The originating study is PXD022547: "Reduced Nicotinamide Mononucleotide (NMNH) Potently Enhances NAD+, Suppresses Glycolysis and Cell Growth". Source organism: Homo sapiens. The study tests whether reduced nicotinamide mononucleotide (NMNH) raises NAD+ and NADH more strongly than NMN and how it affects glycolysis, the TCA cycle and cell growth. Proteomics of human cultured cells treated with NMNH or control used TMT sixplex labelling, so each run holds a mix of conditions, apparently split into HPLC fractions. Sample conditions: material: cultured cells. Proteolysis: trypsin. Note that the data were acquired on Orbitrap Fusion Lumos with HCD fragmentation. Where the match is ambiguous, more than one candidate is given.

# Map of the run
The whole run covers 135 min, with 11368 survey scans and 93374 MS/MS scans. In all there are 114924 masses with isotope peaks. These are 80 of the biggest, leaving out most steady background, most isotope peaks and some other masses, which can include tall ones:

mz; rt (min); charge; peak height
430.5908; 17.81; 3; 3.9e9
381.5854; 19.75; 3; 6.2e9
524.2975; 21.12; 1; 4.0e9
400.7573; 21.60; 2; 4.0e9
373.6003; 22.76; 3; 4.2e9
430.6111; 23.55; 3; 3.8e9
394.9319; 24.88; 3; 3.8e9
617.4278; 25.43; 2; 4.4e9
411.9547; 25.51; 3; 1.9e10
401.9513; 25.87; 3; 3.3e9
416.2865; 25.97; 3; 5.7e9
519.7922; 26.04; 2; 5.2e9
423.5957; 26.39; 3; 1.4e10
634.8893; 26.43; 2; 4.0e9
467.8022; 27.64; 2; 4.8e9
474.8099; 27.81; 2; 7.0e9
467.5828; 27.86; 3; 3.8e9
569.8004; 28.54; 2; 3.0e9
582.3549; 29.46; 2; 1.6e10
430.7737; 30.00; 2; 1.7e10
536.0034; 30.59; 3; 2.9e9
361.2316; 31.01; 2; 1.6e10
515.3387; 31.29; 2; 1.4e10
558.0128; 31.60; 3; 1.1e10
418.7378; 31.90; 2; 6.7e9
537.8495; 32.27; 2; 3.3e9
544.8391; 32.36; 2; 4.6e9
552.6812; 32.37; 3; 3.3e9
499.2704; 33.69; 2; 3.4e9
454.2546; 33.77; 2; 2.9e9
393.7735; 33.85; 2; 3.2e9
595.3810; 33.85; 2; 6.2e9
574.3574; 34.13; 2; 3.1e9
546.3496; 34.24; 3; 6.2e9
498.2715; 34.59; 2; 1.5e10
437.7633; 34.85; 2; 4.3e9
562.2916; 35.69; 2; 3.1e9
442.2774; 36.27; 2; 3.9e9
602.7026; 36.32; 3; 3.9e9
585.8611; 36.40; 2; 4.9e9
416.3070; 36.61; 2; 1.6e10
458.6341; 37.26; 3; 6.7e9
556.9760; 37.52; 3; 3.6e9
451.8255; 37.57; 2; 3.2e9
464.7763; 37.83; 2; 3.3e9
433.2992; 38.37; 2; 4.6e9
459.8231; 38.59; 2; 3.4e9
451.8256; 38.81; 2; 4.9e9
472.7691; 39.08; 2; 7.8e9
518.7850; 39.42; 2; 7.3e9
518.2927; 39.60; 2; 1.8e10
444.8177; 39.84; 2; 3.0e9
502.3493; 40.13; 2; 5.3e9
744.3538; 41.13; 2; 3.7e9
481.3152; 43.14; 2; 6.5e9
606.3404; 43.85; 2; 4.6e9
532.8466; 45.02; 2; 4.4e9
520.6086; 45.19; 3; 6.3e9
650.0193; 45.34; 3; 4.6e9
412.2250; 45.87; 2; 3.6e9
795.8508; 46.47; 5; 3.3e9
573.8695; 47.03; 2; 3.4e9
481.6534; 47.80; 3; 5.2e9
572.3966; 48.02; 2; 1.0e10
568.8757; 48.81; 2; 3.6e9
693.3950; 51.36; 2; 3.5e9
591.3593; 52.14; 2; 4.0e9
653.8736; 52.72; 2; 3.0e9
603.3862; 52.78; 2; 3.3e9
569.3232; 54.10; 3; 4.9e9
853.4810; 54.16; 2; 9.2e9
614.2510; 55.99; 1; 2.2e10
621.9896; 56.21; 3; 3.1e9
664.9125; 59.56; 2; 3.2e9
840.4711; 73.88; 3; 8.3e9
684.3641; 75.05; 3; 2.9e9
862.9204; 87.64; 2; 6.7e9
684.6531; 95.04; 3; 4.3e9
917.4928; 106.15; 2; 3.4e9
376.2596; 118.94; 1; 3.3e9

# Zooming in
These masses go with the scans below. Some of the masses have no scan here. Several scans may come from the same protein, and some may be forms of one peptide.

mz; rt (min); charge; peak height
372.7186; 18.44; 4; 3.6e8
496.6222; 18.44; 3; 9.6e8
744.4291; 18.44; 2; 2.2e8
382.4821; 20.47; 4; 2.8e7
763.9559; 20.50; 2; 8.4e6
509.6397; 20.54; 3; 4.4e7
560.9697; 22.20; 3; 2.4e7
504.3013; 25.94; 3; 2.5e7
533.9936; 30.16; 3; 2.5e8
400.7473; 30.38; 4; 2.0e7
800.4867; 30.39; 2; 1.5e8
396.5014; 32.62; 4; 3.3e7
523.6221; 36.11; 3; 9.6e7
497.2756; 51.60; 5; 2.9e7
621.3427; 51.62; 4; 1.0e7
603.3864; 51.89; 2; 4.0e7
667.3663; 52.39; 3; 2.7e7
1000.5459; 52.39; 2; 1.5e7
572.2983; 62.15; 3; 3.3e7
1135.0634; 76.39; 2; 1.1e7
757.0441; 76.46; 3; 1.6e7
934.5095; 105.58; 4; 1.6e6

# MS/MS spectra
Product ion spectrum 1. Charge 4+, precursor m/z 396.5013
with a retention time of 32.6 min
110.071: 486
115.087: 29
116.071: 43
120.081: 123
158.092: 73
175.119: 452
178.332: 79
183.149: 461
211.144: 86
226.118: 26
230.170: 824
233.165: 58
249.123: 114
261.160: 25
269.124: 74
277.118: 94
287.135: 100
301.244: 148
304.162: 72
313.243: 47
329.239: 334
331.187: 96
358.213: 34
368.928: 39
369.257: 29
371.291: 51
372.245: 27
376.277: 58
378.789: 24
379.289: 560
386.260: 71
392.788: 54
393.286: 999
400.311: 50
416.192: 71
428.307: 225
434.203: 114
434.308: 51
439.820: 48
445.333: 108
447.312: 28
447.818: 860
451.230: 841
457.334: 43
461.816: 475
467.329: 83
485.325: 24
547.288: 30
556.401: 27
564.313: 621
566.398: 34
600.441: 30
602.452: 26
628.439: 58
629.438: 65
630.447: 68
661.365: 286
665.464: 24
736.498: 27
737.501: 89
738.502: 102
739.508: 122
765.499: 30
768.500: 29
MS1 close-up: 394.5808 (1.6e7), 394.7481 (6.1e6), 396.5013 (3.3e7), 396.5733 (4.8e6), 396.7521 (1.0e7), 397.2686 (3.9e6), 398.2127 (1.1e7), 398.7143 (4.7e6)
Interpreted peaks: y1 at 175.12; y2 at 304.16; y3 at 451.23; y3++ at 226.12; y4 at 564.31; y5 at 661.37; y5++ at 331.19; b1 at 329.24; b2 at 428.31; b3++ at 393.29; b4++ at 461.82; y1-NH3 at 158.09; y2-NH3 at 287.14; y3-NH3 at 434.20; y4-NH3 at 547.29; a1 at 301.24; a2 at 400.31; int PI-CO at 183.15; int PI at 211.14; int IF-CO at 233.17; int FE-CO at 249.12; int IF at 261.16; int FE at 277.12; int PIF at 358.21; int VK[TMT6plex] at 457.33; immonium H at 110.07; immonium F at 120.08; intact tag at 230.17
Candidate peptides:
1) [TMT6plex]-VVK[TMT6plex]HPIFER (99%)
From: DnaJ homolog subfamily B member 11 (DNAJB11, Q9UBS4)

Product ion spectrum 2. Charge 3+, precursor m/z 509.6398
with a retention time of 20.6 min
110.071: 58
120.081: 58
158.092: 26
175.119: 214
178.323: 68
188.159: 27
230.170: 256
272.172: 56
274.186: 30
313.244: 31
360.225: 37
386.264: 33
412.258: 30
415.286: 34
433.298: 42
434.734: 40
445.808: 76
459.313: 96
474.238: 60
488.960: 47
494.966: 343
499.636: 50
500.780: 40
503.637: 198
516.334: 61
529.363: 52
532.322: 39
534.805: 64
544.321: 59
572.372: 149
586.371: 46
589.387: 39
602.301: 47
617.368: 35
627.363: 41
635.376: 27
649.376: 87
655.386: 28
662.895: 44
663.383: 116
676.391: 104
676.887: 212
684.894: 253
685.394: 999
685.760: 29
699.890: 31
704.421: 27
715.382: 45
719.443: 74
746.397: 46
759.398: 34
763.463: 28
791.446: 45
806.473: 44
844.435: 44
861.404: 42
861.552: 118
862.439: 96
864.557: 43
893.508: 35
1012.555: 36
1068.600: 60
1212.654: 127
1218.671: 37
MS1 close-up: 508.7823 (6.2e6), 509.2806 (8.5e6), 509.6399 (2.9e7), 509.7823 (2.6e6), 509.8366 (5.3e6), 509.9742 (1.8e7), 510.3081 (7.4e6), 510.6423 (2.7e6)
Interpreted peaks: y1 at 175.12; y5++ at 412.26; y8 at 1068.60; y8++ at 534.81; b2 at 459.31; b3 at 516.33; b5 at 704.42; b6 at 791.45; y1-NH3 at 158.09; y3-NH3 at 572.37; y4-NH3 at 719.44; y4-NH3++ at 360.23; y5-NH3 at 806.47; y6-NH3 at 893.51; precursor-H2O+++ at 503.64; immonium F at 120.08; intact tag at 230.17
Candidate peptides:
1) TK[TMT6plex]GTSSFGK[TMT6plex]R (99%)
From: Large ribosomal subunit protein eL37 (RPL37, P61927)

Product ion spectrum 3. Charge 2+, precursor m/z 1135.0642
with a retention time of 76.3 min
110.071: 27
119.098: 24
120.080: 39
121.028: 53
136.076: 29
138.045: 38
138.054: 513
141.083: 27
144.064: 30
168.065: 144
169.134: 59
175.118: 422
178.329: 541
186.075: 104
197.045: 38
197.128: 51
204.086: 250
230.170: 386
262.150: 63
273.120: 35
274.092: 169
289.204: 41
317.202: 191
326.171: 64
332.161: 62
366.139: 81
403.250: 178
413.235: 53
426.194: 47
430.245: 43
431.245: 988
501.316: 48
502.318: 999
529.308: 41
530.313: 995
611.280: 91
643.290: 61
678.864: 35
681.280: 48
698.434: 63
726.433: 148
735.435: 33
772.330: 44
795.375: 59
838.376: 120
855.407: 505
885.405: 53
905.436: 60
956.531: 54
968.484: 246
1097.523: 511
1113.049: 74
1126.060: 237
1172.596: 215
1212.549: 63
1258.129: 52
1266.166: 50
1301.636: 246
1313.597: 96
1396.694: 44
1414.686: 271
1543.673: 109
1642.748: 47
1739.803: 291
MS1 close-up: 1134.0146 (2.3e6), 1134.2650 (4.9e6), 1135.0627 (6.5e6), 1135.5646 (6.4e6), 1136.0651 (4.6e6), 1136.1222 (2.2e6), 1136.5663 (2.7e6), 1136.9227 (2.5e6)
Interpreted peaks: y1 at 175.12; y5 at 611.28; y7 at 855.41; y8 at 968.48; y9 at 1097.52; y10 at 1212.55; y11 at 1313.60; y13 at 1543.67; y14 at 1642.75; y15 at 1739.80; b1 at 317.20; b2 at 431.25; b3 at 530.31; b5 at 726.43; b7 at 956.53; b9 at 1172.60; b10 at 1301.64; y2-NH3 at 273.12; y7-NH3 at 838.38; b2-H2O at 413.24; b11-H2O at 1396.69; a1 at 289.20; a2 at 403.25; a3 at 502.32; a5 at 698.43; precursor-H2O++ at 1126.06; int VP-CO at 169.13; int VP at 197.13; int PVE at 326.17; int PFS at 332.16; int PVETTD at 643.29; immonium F at 120.08; intact tag at 230.17
Candidate peptides:
1) [TMT6plex]-SNVPVETTDEIPFSFSDR (99%)
From: Mucosa-associated lymphoid tissue lymphoma translocation protein 1 (MALT1, Q9UDY8)

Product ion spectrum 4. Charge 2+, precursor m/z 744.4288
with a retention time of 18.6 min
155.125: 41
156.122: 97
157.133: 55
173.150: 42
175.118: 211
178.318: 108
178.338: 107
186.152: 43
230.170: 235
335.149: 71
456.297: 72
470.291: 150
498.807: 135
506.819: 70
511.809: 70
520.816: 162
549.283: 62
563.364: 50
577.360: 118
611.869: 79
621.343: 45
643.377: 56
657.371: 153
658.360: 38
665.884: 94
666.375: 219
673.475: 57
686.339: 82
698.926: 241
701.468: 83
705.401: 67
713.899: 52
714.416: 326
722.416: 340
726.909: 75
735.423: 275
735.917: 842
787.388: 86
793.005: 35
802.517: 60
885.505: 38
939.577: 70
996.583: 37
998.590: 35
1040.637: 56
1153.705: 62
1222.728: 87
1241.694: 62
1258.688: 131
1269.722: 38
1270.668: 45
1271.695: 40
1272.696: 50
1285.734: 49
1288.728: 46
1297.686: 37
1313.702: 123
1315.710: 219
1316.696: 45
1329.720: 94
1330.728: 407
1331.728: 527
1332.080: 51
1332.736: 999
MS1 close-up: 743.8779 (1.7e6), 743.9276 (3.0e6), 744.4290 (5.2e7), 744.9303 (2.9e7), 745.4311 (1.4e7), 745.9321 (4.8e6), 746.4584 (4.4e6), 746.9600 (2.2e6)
Interpreted peaks: y1 at 175.12; y2 at 335.15; y4 at 549.28; y5 at 686.34; y6 at 787.39; b2 at 701.47; b3 at 802.52; b4 at 939.58; b4++ at 470.29; b5 at 1040.64; b5++ at 520.82; b6 at 1153.71; b6++ at 577.36; b7++ at 657.37; b5-H2O++ at 511.81; a2 at 673.48; precursor-H2O++ at 735.42; precursor-NH3++ at 735.92; intact tag at 230.17
Candidate peptides:
1) [TMT6plex]-NK[TMT6plex]THTLC[Carbamidomethyl]R (99%)
From: Large ribosomal subunit protein eL37 (RPL37, P61927)

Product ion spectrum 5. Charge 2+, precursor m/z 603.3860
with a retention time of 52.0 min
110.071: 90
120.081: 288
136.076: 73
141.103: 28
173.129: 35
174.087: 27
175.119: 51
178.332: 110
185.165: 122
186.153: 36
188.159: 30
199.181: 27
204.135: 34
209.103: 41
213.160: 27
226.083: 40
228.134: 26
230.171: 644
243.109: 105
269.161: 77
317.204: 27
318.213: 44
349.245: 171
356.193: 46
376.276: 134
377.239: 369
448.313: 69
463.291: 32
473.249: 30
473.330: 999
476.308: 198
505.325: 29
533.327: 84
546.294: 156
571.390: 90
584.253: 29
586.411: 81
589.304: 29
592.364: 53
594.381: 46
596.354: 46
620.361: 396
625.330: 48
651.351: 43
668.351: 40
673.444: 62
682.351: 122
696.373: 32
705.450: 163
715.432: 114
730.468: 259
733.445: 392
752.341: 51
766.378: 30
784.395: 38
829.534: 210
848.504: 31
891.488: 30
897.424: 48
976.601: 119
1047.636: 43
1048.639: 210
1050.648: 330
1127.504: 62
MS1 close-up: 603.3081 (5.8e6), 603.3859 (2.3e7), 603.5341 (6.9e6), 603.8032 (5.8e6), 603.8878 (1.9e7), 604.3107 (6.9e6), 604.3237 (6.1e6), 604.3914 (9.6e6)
Interpreted peaks: y1 at 376.28; y2 at 473.33; y3 at 586.41; y4 at 673.44; y5 at 730.47; y6 at 829.53; b1 at 377.24; b2 at 476.31; b3 at 533.33; b4 at 620.36; b5 at 733.45; b5-H2O at 715.43; a1 at 349.25; a2 at 448.31; a4 at 592.36; a5 at 705.45; precursor-H2O++ at 594.38; immonium F at 120.08; intact tag at 230.17
Candidate peptides:
1) [TMT6plex]-FVGSIPK[TMT6plex] (99%)
From: Heterogeneous nuclear ribonucleoprotein Q (SYNCRIP, O60506) (or a close relative)

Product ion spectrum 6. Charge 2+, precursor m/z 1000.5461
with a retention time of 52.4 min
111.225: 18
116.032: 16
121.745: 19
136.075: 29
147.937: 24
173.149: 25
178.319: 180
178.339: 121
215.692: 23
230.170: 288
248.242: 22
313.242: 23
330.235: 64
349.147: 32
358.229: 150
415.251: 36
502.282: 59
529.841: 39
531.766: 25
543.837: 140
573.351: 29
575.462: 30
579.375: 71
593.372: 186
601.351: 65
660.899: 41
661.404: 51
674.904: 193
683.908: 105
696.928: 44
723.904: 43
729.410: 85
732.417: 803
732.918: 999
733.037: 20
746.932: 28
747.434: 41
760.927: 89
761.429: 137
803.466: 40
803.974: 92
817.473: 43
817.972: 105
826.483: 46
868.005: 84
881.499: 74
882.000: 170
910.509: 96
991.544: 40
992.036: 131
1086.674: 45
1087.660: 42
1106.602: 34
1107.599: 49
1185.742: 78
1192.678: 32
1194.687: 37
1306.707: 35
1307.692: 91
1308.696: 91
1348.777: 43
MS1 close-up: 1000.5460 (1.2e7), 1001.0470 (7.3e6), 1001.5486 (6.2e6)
Interpreted peaks: b1 at 358.23; b2 at 415.25; b3 at 502.28; b4 at 601.35; b5 at 729.41; b6 at 1086.67; b7 at 1185.74; b7++ at 593.37; b8++ at 674.90; b9++ at 732.42; b10++ at 760.93; b11++ at 817.47; b12++ at 881.50; b9-NH3++ at 723.90; a1 at 330.24; precursor-H2O++ at 991.54; precursor-NH3++ at 992.04; immonium Y at 136.08; intact tag at 230.17; b9++ isotope at 732.92; b10++ isotope at 761.43
Candidate peptides:
1) [TMT6plex]-QGSVQK[TMT6plex]VYN[Deamidated]GLQGY (99%)
From: DnaJ homolog subfamily B member 11 (DNAJB11, Q9UBS4)

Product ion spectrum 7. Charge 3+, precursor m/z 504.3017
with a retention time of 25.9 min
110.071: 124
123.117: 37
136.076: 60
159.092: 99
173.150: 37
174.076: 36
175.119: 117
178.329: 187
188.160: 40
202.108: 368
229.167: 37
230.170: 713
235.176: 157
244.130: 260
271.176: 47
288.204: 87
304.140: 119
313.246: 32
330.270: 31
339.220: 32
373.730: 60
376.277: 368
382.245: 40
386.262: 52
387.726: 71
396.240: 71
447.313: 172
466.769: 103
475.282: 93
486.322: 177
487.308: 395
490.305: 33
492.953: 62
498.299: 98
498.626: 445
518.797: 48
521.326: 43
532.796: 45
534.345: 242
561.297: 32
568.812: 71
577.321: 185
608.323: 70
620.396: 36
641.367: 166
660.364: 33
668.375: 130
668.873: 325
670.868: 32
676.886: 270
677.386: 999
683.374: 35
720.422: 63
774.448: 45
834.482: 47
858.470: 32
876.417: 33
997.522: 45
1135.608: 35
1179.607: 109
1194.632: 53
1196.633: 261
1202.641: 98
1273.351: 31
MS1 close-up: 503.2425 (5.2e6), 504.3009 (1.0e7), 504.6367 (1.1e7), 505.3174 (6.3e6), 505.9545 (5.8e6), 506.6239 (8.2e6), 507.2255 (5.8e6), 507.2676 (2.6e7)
Interpreted peaks: y1 at 376.28; y2 at 447.31; y3 at 534.35; y4 at 720.42; y6 at 997.52; b3++ at 339.22; b4++ at 396.24; b6++ at 532.80; b7 at 1135.61; b4-NH3 at 774.45; b4-NH3++ at 387.73; precursor-H2O+++ at 498.30; precursor-NH3+++ at 498.63; immonium Y at 136.08; immonium W at 159.09; intact tag at 230.17
Candidate peptides:
1) RK[TMT6plex]YNWSAK[TMT6plex] (99%)
From: Large ribosomal subunit protein eL37 (RPL37, P61927)

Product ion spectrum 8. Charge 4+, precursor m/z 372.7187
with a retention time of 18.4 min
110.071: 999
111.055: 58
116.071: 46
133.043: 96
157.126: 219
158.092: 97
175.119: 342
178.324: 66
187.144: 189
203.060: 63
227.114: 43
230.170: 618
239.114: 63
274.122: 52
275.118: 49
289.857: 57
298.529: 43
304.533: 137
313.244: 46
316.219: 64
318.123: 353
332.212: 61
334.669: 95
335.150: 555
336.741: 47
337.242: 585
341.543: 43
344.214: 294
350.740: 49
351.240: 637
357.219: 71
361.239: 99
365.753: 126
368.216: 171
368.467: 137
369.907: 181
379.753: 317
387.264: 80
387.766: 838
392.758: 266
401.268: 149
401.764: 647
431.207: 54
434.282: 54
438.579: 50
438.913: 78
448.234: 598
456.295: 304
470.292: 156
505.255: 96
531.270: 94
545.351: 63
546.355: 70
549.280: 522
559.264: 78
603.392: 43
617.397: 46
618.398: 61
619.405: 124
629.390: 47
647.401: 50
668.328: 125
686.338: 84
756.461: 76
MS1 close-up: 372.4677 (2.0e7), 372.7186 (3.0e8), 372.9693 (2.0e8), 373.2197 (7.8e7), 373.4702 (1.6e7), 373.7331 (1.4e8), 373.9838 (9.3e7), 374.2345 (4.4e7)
The same neutral mass as scan 4, at another charge and at about the same time. The peaks in common include scan 4's b4++, y1, y2, y4 and y5.
Interpreted peaks: y1 at 175.12; y2 at 335.15; y3 at 448.23; y4 at 549.28; y5 at 686.34; b1 at 344.21; b2++ at 351.24; b3++ at 401.76; b4++ at 470.29; y1-NH3 at 158.09; y2-NH3 at 318.12; y3-NH3 at 431.21; y4-H2O at 531.27; y5-H2O at 668.33; y5-H2O++ at 334.67; b3-H2O++ at 392.76; a1 at 316.22; precursor-H2O++++ at 368.22; int TH at 239.11; int LC[Carbamidomethyl] at 274.12; immonium H at 110.07; immonium C(cam) at 133.04; intact tag at 230.17; precursor-H2O++++ isotope at 368.47
Candidate peptides:
1) [TMT6plex]-NK[TMT6plex]THTLC[Carbamidomethyl]R (99%)
From: Large ribosomal subunit protein eL37 (RPL37, P61927)

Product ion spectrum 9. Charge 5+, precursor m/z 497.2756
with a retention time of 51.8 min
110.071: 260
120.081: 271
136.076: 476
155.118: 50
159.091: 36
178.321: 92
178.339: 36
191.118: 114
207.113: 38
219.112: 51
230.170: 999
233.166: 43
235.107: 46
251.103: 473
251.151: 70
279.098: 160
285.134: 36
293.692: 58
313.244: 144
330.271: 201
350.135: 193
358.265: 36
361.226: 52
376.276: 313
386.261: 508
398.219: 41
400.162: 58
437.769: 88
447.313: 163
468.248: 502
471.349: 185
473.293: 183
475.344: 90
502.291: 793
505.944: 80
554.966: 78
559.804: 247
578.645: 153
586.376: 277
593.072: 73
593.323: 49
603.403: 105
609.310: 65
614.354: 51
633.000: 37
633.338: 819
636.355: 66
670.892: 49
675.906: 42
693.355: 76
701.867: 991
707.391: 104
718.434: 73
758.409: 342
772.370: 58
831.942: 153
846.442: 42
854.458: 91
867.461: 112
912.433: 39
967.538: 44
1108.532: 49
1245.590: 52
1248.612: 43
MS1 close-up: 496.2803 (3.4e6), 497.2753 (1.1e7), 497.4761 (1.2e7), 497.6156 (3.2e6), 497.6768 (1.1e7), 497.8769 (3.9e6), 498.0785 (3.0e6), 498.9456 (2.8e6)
Interpreted peaks: y1 at 376.28; y2 at 475.34; y4 at 603.40; y5 at 718.43; y6++ at 437.77; y7++ at 502.29; y8++ at 559.80; y9++ at 633.34; y10++ at 701.87; y10+++ at 468.25; y11++ at 758.41; y11+++ at 505.94; y12++ at 831.94; y12+++ at 554.97; y13++ at 867.46; y13+++ at 578.65; y14+++ at 633.00; b2 at 471.35; b3 at 586.38; b3++ at 293.69; b6 at 967.54; y1-H2O at 358.27; y10-NH3++ at 693.36; int AF-CO at 191.12; int YA-CO at 207.11; int AF at 219.11; int YA at 235.11; int DY-CO at 251.10; int IH at 251.15; int DY at 279.10; int HF at 285.13; int DYA at 350.14; int FIH at 398.22; int HFD at 400.16; int K[TMT6plex]D at 473.29; int K[TMT6plex]DY at 636.36; int K[TMT6plex]DYA at 707.39; immonium H at 110.07; immonium F at 120.08; immonium Y at 136.08; intact tag at 230.17
Candidate peptides:
1) LK[TMT6plex]DYAFIHFDERDGAVK[TMT6plex] (99%)
From: Heterogeneous nuclear ribonucleoprotein Q (SYNCRIP, O60506)

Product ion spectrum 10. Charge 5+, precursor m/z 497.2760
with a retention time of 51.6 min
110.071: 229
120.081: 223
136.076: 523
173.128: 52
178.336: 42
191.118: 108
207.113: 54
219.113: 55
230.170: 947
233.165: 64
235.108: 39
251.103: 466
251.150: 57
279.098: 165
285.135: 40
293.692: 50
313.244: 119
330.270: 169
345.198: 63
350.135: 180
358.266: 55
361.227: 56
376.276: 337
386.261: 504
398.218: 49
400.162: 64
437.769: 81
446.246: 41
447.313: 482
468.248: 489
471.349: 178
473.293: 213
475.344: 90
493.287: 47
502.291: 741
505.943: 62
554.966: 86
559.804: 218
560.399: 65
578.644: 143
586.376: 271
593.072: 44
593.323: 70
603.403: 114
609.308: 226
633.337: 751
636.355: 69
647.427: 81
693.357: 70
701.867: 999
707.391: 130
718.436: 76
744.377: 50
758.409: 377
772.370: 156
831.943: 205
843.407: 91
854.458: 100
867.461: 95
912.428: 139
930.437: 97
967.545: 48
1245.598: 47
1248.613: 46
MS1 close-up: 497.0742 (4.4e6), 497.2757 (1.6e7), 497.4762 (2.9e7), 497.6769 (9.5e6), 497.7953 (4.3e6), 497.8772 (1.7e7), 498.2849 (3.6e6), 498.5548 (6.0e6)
Same precursor as scan 9 and at about the same time. The peaks in common include scan 9's y10++, y10+++, y11++, y11+++, y12++, y12+++, y13++ and y13+++.
Interpreted peaks: y1 at 376.28; y2 at 475.34; y4 at 603.40; y5 at 718.44; y6++ at 437.77; y7++ at 502.29; y8++ at 559.80; y9++ at 633.34; y10++ at 701.87; y10+++ at 468.25; y11++ at 758.41; y11+++ at 505.94; y12++ at 831.94; y12+++ at 554.97; y13++ at 867.46; y13+++ at 578.64; b2 at 471.35; b3 at 586.38; b3++ at 293.69; b6 at 967.55; y1-H2O at 358.27; y7-H2O++ at 493.29; y10-NH3++ at 693.36; int AF-CO at 191.12; int YA-CO at 207.11; int AF at 219.11; int YA at 235.11; int DY-CO at 251.10; int IH at 251.15; int DY at 279.10; int HF at 285.14; int DYA at 350.14; int FIH at 398.22; int HFD at 400.16; int K[TMT6plex]D at 473.29; int K[TMT6plex]DY at 636.36; int K[TMT6plex]DYA at 707.39; immonium H at 110.07; immonium F at 120.08; immonium Y at 136.08; intact tag at 230.17
Candidate peptides:
1) LK[TMT6plex]DYAFIHFDERDGAVK[TMT6plex] (99%)
From: Heterogeneous nuclear ribonucleoprotein Q (SYNCRIP, O60506)

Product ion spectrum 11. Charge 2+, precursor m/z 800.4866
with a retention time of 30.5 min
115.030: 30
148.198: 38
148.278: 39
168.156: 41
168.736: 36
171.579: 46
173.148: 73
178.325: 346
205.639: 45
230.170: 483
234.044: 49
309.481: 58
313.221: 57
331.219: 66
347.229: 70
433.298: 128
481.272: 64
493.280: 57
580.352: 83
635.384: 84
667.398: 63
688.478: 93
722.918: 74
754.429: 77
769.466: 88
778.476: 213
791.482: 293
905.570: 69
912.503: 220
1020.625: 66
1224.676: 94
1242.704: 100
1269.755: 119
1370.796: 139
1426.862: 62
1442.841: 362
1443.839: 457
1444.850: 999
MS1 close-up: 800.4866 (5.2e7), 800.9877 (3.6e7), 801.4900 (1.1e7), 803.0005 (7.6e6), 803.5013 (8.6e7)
Interpreted peaks: y2 at 433.30; y4 at 667.40; y5 at 754.43; y7 at 912.50; y8 at 1269.76; y8++ at 635.38; b1 at 331.22; b2 at 688.48; precursor-H2O++ at 791.48; intact tag at 230.17
Candidate peptides:
1) [TMT6plex]-TK[TMT6plex]GTSSFGK[TMT6plex] (99%)
From: Large ribosomal subunit protein eL37 (RPL37, P61927)

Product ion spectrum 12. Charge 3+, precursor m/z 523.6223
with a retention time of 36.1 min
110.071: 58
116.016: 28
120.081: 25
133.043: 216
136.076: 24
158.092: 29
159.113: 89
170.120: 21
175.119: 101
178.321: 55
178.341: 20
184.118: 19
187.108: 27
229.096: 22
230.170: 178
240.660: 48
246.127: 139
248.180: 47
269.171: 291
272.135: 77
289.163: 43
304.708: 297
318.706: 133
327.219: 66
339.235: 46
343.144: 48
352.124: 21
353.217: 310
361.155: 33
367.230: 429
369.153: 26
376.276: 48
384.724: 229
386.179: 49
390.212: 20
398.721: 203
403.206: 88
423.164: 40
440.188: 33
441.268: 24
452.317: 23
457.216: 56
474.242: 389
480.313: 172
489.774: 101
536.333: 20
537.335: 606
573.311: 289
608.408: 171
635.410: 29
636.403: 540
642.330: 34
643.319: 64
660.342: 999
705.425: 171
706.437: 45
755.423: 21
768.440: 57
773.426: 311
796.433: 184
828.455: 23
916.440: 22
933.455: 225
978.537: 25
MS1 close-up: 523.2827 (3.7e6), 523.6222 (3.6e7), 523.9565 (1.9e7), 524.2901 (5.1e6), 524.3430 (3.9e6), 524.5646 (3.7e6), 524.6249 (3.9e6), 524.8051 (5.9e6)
Interpreted peaks: y1 at 175.12; y2 at 289.16; y3 at 403.21; y4 at 474.24; y5 at 573.31; y6 at 660.34; y7 at 773.43; y8 at 933.46; b1 at 367.23; b1++ at 184.12; b2 at 480.31; b2++ at 240.66; b3 at 537.34; b3++ at 269.17; b4 at 636.40; b4++ at 318.71; b5 at 796.43; b5++ at 398.72; y1-NH3 at 158.09; y2-NH3 at 272.14; y3-NH3 at 386.18; y4-NH3 at 457.22; y6-H2O at 642.33; y6-NH3 at 643.32; y7-H2O at 755.42; b7-H2O at 978.54; b7-H2O++ at 489.77; a1 at 339.24; a2 at 452.32; a4 at 608.41; a5 at 768.44; int SV-CO at 159.11; int SV at 187.11; int C[Carbamidomethyl]IS-H2O at 343.14; int C[Carbamidomethyl]IS at 361.16; immonium H at 110.07; immonium C(cam) at 133.04; intact tag at 230.17
Candidate peptides:
1) [TMT6plex]-HIGVC[Carbamidomethyl]ISVANNR (60%)
2) [TMT6plex]-HLGVC[Carbamidomethyl]ISVANNR (35%)
From: Heterogeneous nuclear ribonucleoprotein Q (SYNCRIP, O60506) (or a close relative)

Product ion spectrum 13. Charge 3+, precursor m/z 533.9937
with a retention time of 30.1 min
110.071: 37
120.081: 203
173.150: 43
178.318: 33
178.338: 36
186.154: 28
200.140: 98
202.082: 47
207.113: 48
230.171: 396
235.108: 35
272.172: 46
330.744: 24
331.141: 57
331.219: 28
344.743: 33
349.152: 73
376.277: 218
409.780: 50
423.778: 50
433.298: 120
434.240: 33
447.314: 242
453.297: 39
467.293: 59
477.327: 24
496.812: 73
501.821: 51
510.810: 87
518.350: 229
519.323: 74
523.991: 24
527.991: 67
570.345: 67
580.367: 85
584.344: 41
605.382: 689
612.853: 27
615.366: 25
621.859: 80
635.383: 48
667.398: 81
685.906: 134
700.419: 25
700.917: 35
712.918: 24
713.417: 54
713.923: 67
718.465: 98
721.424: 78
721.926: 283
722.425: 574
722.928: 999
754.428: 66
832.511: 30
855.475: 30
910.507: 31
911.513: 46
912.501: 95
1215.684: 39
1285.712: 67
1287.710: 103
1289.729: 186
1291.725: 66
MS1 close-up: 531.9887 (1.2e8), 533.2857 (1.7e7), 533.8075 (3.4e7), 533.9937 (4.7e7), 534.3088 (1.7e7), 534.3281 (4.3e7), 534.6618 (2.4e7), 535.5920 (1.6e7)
Same neutral mass as scan 11, in a different charge state and at about the same time. Shared peaks include that scan's b1, y2, y4, y5, y7 and y8++.
Interpreted peaks: y1 at 376.28; y2 at 433.30; y3 at 580.37; y4 at 667.40; y5 at 754.43; y6 at 855.48; y7 at 912.50; y8++ at 635.38; b1 at 331.22; b2++ at 344.74; b4++ at 423.78; b5++ at 467.29; b6++ at 510.81; b7++ at 584.34; b8++ at 612.85; precursor-H2O+++ at 527.99; immonium F at 120.08; intact tag at 230.17
Candidate peptides:
1) [TMT6plex]-TK[TMT6plex]GTSSFGK[TMT6plex] (99%)
From: Large ribosomal subunit protein eL37 (RPL37, P61927)

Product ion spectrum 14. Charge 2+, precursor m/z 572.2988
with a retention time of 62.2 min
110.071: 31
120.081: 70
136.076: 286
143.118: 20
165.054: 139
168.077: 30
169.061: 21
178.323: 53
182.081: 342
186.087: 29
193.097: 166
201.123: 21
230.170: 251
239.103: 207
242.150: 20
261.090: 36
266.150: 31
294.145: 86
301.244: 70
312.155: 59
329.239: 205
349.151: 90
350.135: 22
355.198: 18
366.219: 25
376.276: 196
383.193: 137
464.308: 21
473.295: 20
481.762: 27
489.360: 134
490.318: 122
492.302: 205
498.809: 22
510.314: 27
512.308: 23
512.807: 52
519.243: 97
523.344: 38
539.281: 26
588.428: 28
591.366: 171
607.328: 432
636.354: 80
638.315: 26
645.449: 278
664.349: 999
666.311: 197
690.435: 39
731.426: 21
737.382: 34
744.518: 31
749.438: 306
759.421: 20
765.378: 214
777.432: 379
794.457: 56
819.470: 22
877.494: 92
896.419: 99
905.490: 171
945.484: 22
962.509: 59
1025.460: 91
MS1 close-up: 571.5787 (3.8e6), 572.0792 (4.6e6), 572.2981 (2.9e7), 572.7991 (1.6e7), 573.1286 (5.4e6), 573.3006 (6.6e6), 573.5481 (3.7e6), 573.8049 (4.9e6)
Interpreted peaks: y1 at 182.08; y2 at 239.10; b1 at 329.24; b2 at 492.30; b3 at 607.33; b4 at 664.35; b5 at 777.43; b6 at 905.49; b7 at 962.51; y3-H2O at 349.15; y3-NH3 at 350.14; b5-H2O at 759.42; b7-NH3 at 945.48; a1 at 301.24; a2 at 464.31; a4 at 636.35; a5 at 749.44; a6 at 877.49; int QG at 186.09; int LQ at 242.15; immonium Y at 136.08; intact tag at 230.17
Candidate peptides:
1) [TMT6plex]-VYN[Deamidated]GLQGY (99%)
From: DnaJ homolog subfamily B member 11 (DNAJB11, Q9UBS4)

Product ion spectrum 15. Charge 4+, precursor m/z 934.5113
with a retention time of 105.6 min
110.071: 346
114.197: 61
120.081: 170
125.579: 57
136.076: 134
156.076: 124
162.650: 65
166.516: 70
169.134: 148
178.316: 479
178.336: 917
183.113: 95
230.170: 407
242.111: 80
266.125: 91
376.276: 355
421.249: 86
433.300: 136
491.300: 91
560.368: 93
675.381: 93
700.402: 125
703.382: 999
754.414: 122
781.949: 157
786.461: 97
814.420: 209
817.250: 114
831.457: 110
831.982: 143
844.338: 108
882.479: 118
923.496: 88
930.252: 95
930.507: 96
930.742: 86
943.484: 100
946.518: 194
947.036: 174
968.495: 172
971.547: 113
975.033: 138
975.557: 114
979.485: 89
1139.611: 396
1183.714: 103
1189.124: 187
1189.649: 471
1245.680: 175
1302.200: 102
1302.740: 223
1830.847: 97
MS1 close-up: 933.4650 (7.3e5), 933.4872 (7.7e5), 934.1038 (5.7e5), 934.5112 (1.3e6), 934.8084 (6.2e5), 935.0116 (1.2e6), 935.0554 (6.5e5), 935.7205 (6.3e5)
Interpreted peaks: y1 at 376.28; y2 at 491.30; y4 at 703.38; y5 at 831.46; y6 at 968.50; b9++ at 781.95; b12++ at 946.52; b13++ at 975.03; b16++ at 1139.61; b18++ at 1245.68; y5-NH3 at 814.42; immonium H at 110.07; immonium F at 120.08; immonium Y at 136.08; intact tag at 230.17
Candidate peptides:
1) [TMT6plex]-EQILEEFSK[TMT6plex]VTEGLTDVILYHQPDDK[TMT6plex] with an M+1 precursor (90%)
From: Heterogeneous nuclear ribonucleoprotein Q (SYNCRIP, O60506)

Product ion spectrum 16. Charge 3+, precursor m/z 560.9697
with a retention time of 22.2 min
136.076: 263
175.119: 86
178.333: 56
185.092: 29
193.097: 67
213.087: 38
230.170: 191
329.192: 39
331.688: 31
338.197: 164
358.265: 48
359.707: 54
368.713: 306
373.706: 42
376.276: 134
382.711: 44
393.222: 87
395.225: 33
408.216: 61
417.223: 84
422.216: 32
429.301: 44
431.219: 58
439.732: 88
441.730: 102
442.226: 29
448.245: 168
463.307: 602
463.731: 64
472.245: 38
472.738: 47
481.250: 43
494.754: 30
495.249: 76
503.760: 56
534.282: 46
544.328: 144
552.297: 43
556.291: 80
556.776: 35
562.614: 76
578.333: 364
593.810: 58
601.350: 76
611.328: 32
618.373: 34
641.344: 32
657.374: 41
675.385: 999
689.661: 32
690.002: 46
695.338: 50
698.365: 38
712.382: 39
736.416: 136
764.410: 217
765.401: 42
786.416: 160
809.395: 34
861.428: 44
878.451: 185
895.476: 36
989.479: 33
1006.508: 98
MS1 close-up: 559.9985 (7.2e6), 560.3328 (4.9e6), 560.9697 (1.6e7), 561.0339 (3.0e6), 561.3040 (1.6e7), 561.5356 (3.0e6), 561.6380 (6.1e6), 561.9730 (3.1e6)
Interpreted peaks: y1 at 376.28; y2 at 463.31; y3 at 578.33; y4 at 675.39; y4++ at 338.20; b1 at 358.27; b2 at 429.30; b3 at 544.33; b4 at 601.35; b5 at 764.41; b5++ at 382.71; b6 at 878.45; b6++ at 439.73; b7 at 1006.51; b7++ at 503.76; y4-H2O at 657.37; y4-H2O++ at 329.19; y5-NH3 at 786.42; y5-H2O++ at 393.22; b5-H2O++ at 373.71; b6-NH3 at 861.43; b6-NH3++ at 431.22; b7-NH3 at 989.48; b7-H2O++ at 494.75; b7-NH3++ at 495.25; a5 at 736.42; int PD-CO at 185.09; int PD at 213.09; immonium Y at 136.08; intact tag at 230.17
Candidate peptides:
1) [TMT6plex]-KADGYNQPDSK[TMT6plex] (80%)
2) K[TMT6plex]ADGYNQPDSK[TMT6plex] (15%)
From: Heterogeneous nuclear ribonucleoprotein Q (SYNCRIP, O60506) (or a close relative)

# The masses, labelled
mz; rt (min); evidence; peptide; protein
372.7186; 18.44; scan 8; [TMT6plex]-NK[TMT6plex]THTLC[Carbamidomethyl]R; RPL37
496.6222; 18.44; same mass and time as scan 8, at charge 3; [TMT6plex]-NK[TMT6plex]THTLC[Carbamidomethyl]R; RPL37
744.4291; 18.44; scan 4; [TMT6plex]-NK[TMT6plex]THTLC[Carbamidomethyl]R; RPL37
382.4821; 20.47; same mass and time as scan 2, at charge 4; TK[TMT6plex]GTSSFGK[TMT6plex]R; RPL37
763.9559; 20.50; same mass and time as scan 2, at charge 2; TK[TMT6plex]GTSSFGK[TMT6plex]R; RPL37
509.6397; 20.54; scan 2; TK[TMT6plex]GTSSFGK[TMT6plex]R; RPL37
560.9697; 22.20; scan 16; [TMT6plex]-KADGYNQPDSK[TMT6plex] (site uncertain); SYNCRIP (or a close relative)
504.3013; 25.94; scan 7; RK[TMT6plex]YNWSAK[TMT6plex]; RPL37
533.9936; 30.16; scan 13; [TMT6plex]-TK[TMT6plex]GTSSFGK[TMT6plex]; RPL37
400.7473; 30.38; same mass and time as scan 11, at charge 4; [TMT6plex]-TK[TMT6plex]GTSSFGK[TMT6plex]; RPL37
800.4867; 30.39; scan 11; [TMT6plex]-TK[TMT6plex]GTSSFGK[TMT6plex]; RPL37
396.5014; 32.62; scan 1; [TMT6plex]-VVK[TMT6plex]HPIFER; DNAJB11
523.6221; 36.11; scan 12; [TMT6plex]-HIGVC[Carbamidomethyl]ISVANNR (I or L uncertain); SYNCRIP (or a close relative)
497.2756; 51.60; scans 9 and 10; LK[TMT6plex]DYAFIHFDERDGAVK[TMT6plex]; SYNCRIP
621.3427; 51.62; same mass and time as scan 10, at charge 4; LK[TMT6plex]DYAFIHFDERDGAVK[TMT6plex]; SYNCRIP
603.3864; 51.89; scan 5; [TMT6plex]-FVGSIPK[TMT6plex]; SYNCRIP (or a close relative)
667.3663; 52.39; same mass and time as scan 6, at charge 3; [TMT6plex]-QGSVQK[TMT6plex]VYN[Deamidated]GLQGY; DNAJB11
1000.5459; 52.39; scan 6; [TMT6plex]-QGSVQK[TMT6plex]VYN[Deamidated]GLQGY; DNAJB11
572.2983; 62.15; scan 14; [TMT6plex]-VYN[Deamidated]GLQGY; DNAJB11
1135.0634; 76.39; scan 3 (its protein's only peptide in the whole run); [TMT6plex]-SNVPVETTDEIPFSFSDR; MALT1 (rests on one peptide)
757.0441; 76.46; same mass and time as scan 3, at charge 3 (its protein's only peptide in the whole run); [TMT6plex]-SNVPVETTDEIPFSFSDR; MALT1 (rests on one peptide)
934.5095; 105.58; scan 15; [TMT6plex]-EQILEEFSK[TMT6plex]VTEGLTDVILYHQPDDK[TMT6plex] with an M+1 precursor; SYNCRIP

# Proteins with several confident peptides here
- Scans 1, 6 and 14: 3 peptides of DnaJ homolog subfamily B member 11 (DNAJB11, Q9UBS4). These scans cover residues 245-253 and 345-358 of its 358 residues.
- Scans 2, 4, 7, 8, 11 and 13: 4 peptides of Large ribosomal subunit protein eL37 (RPL37, P61927). These scans cover residues 2-11, 13-20 and 45-52 of its 97 residues.
- Scans 5, 9, 10, 12, 15 and 16: 5 peptides of Heterogeneous nuclear ribonucleoprotein Q (SYNCRIP, O60506). These scans cover residues 233-244, 246-252, 257-282, 370-386 and 566-576 of its 623 residues. 3 of the peptides could also come from a close relative.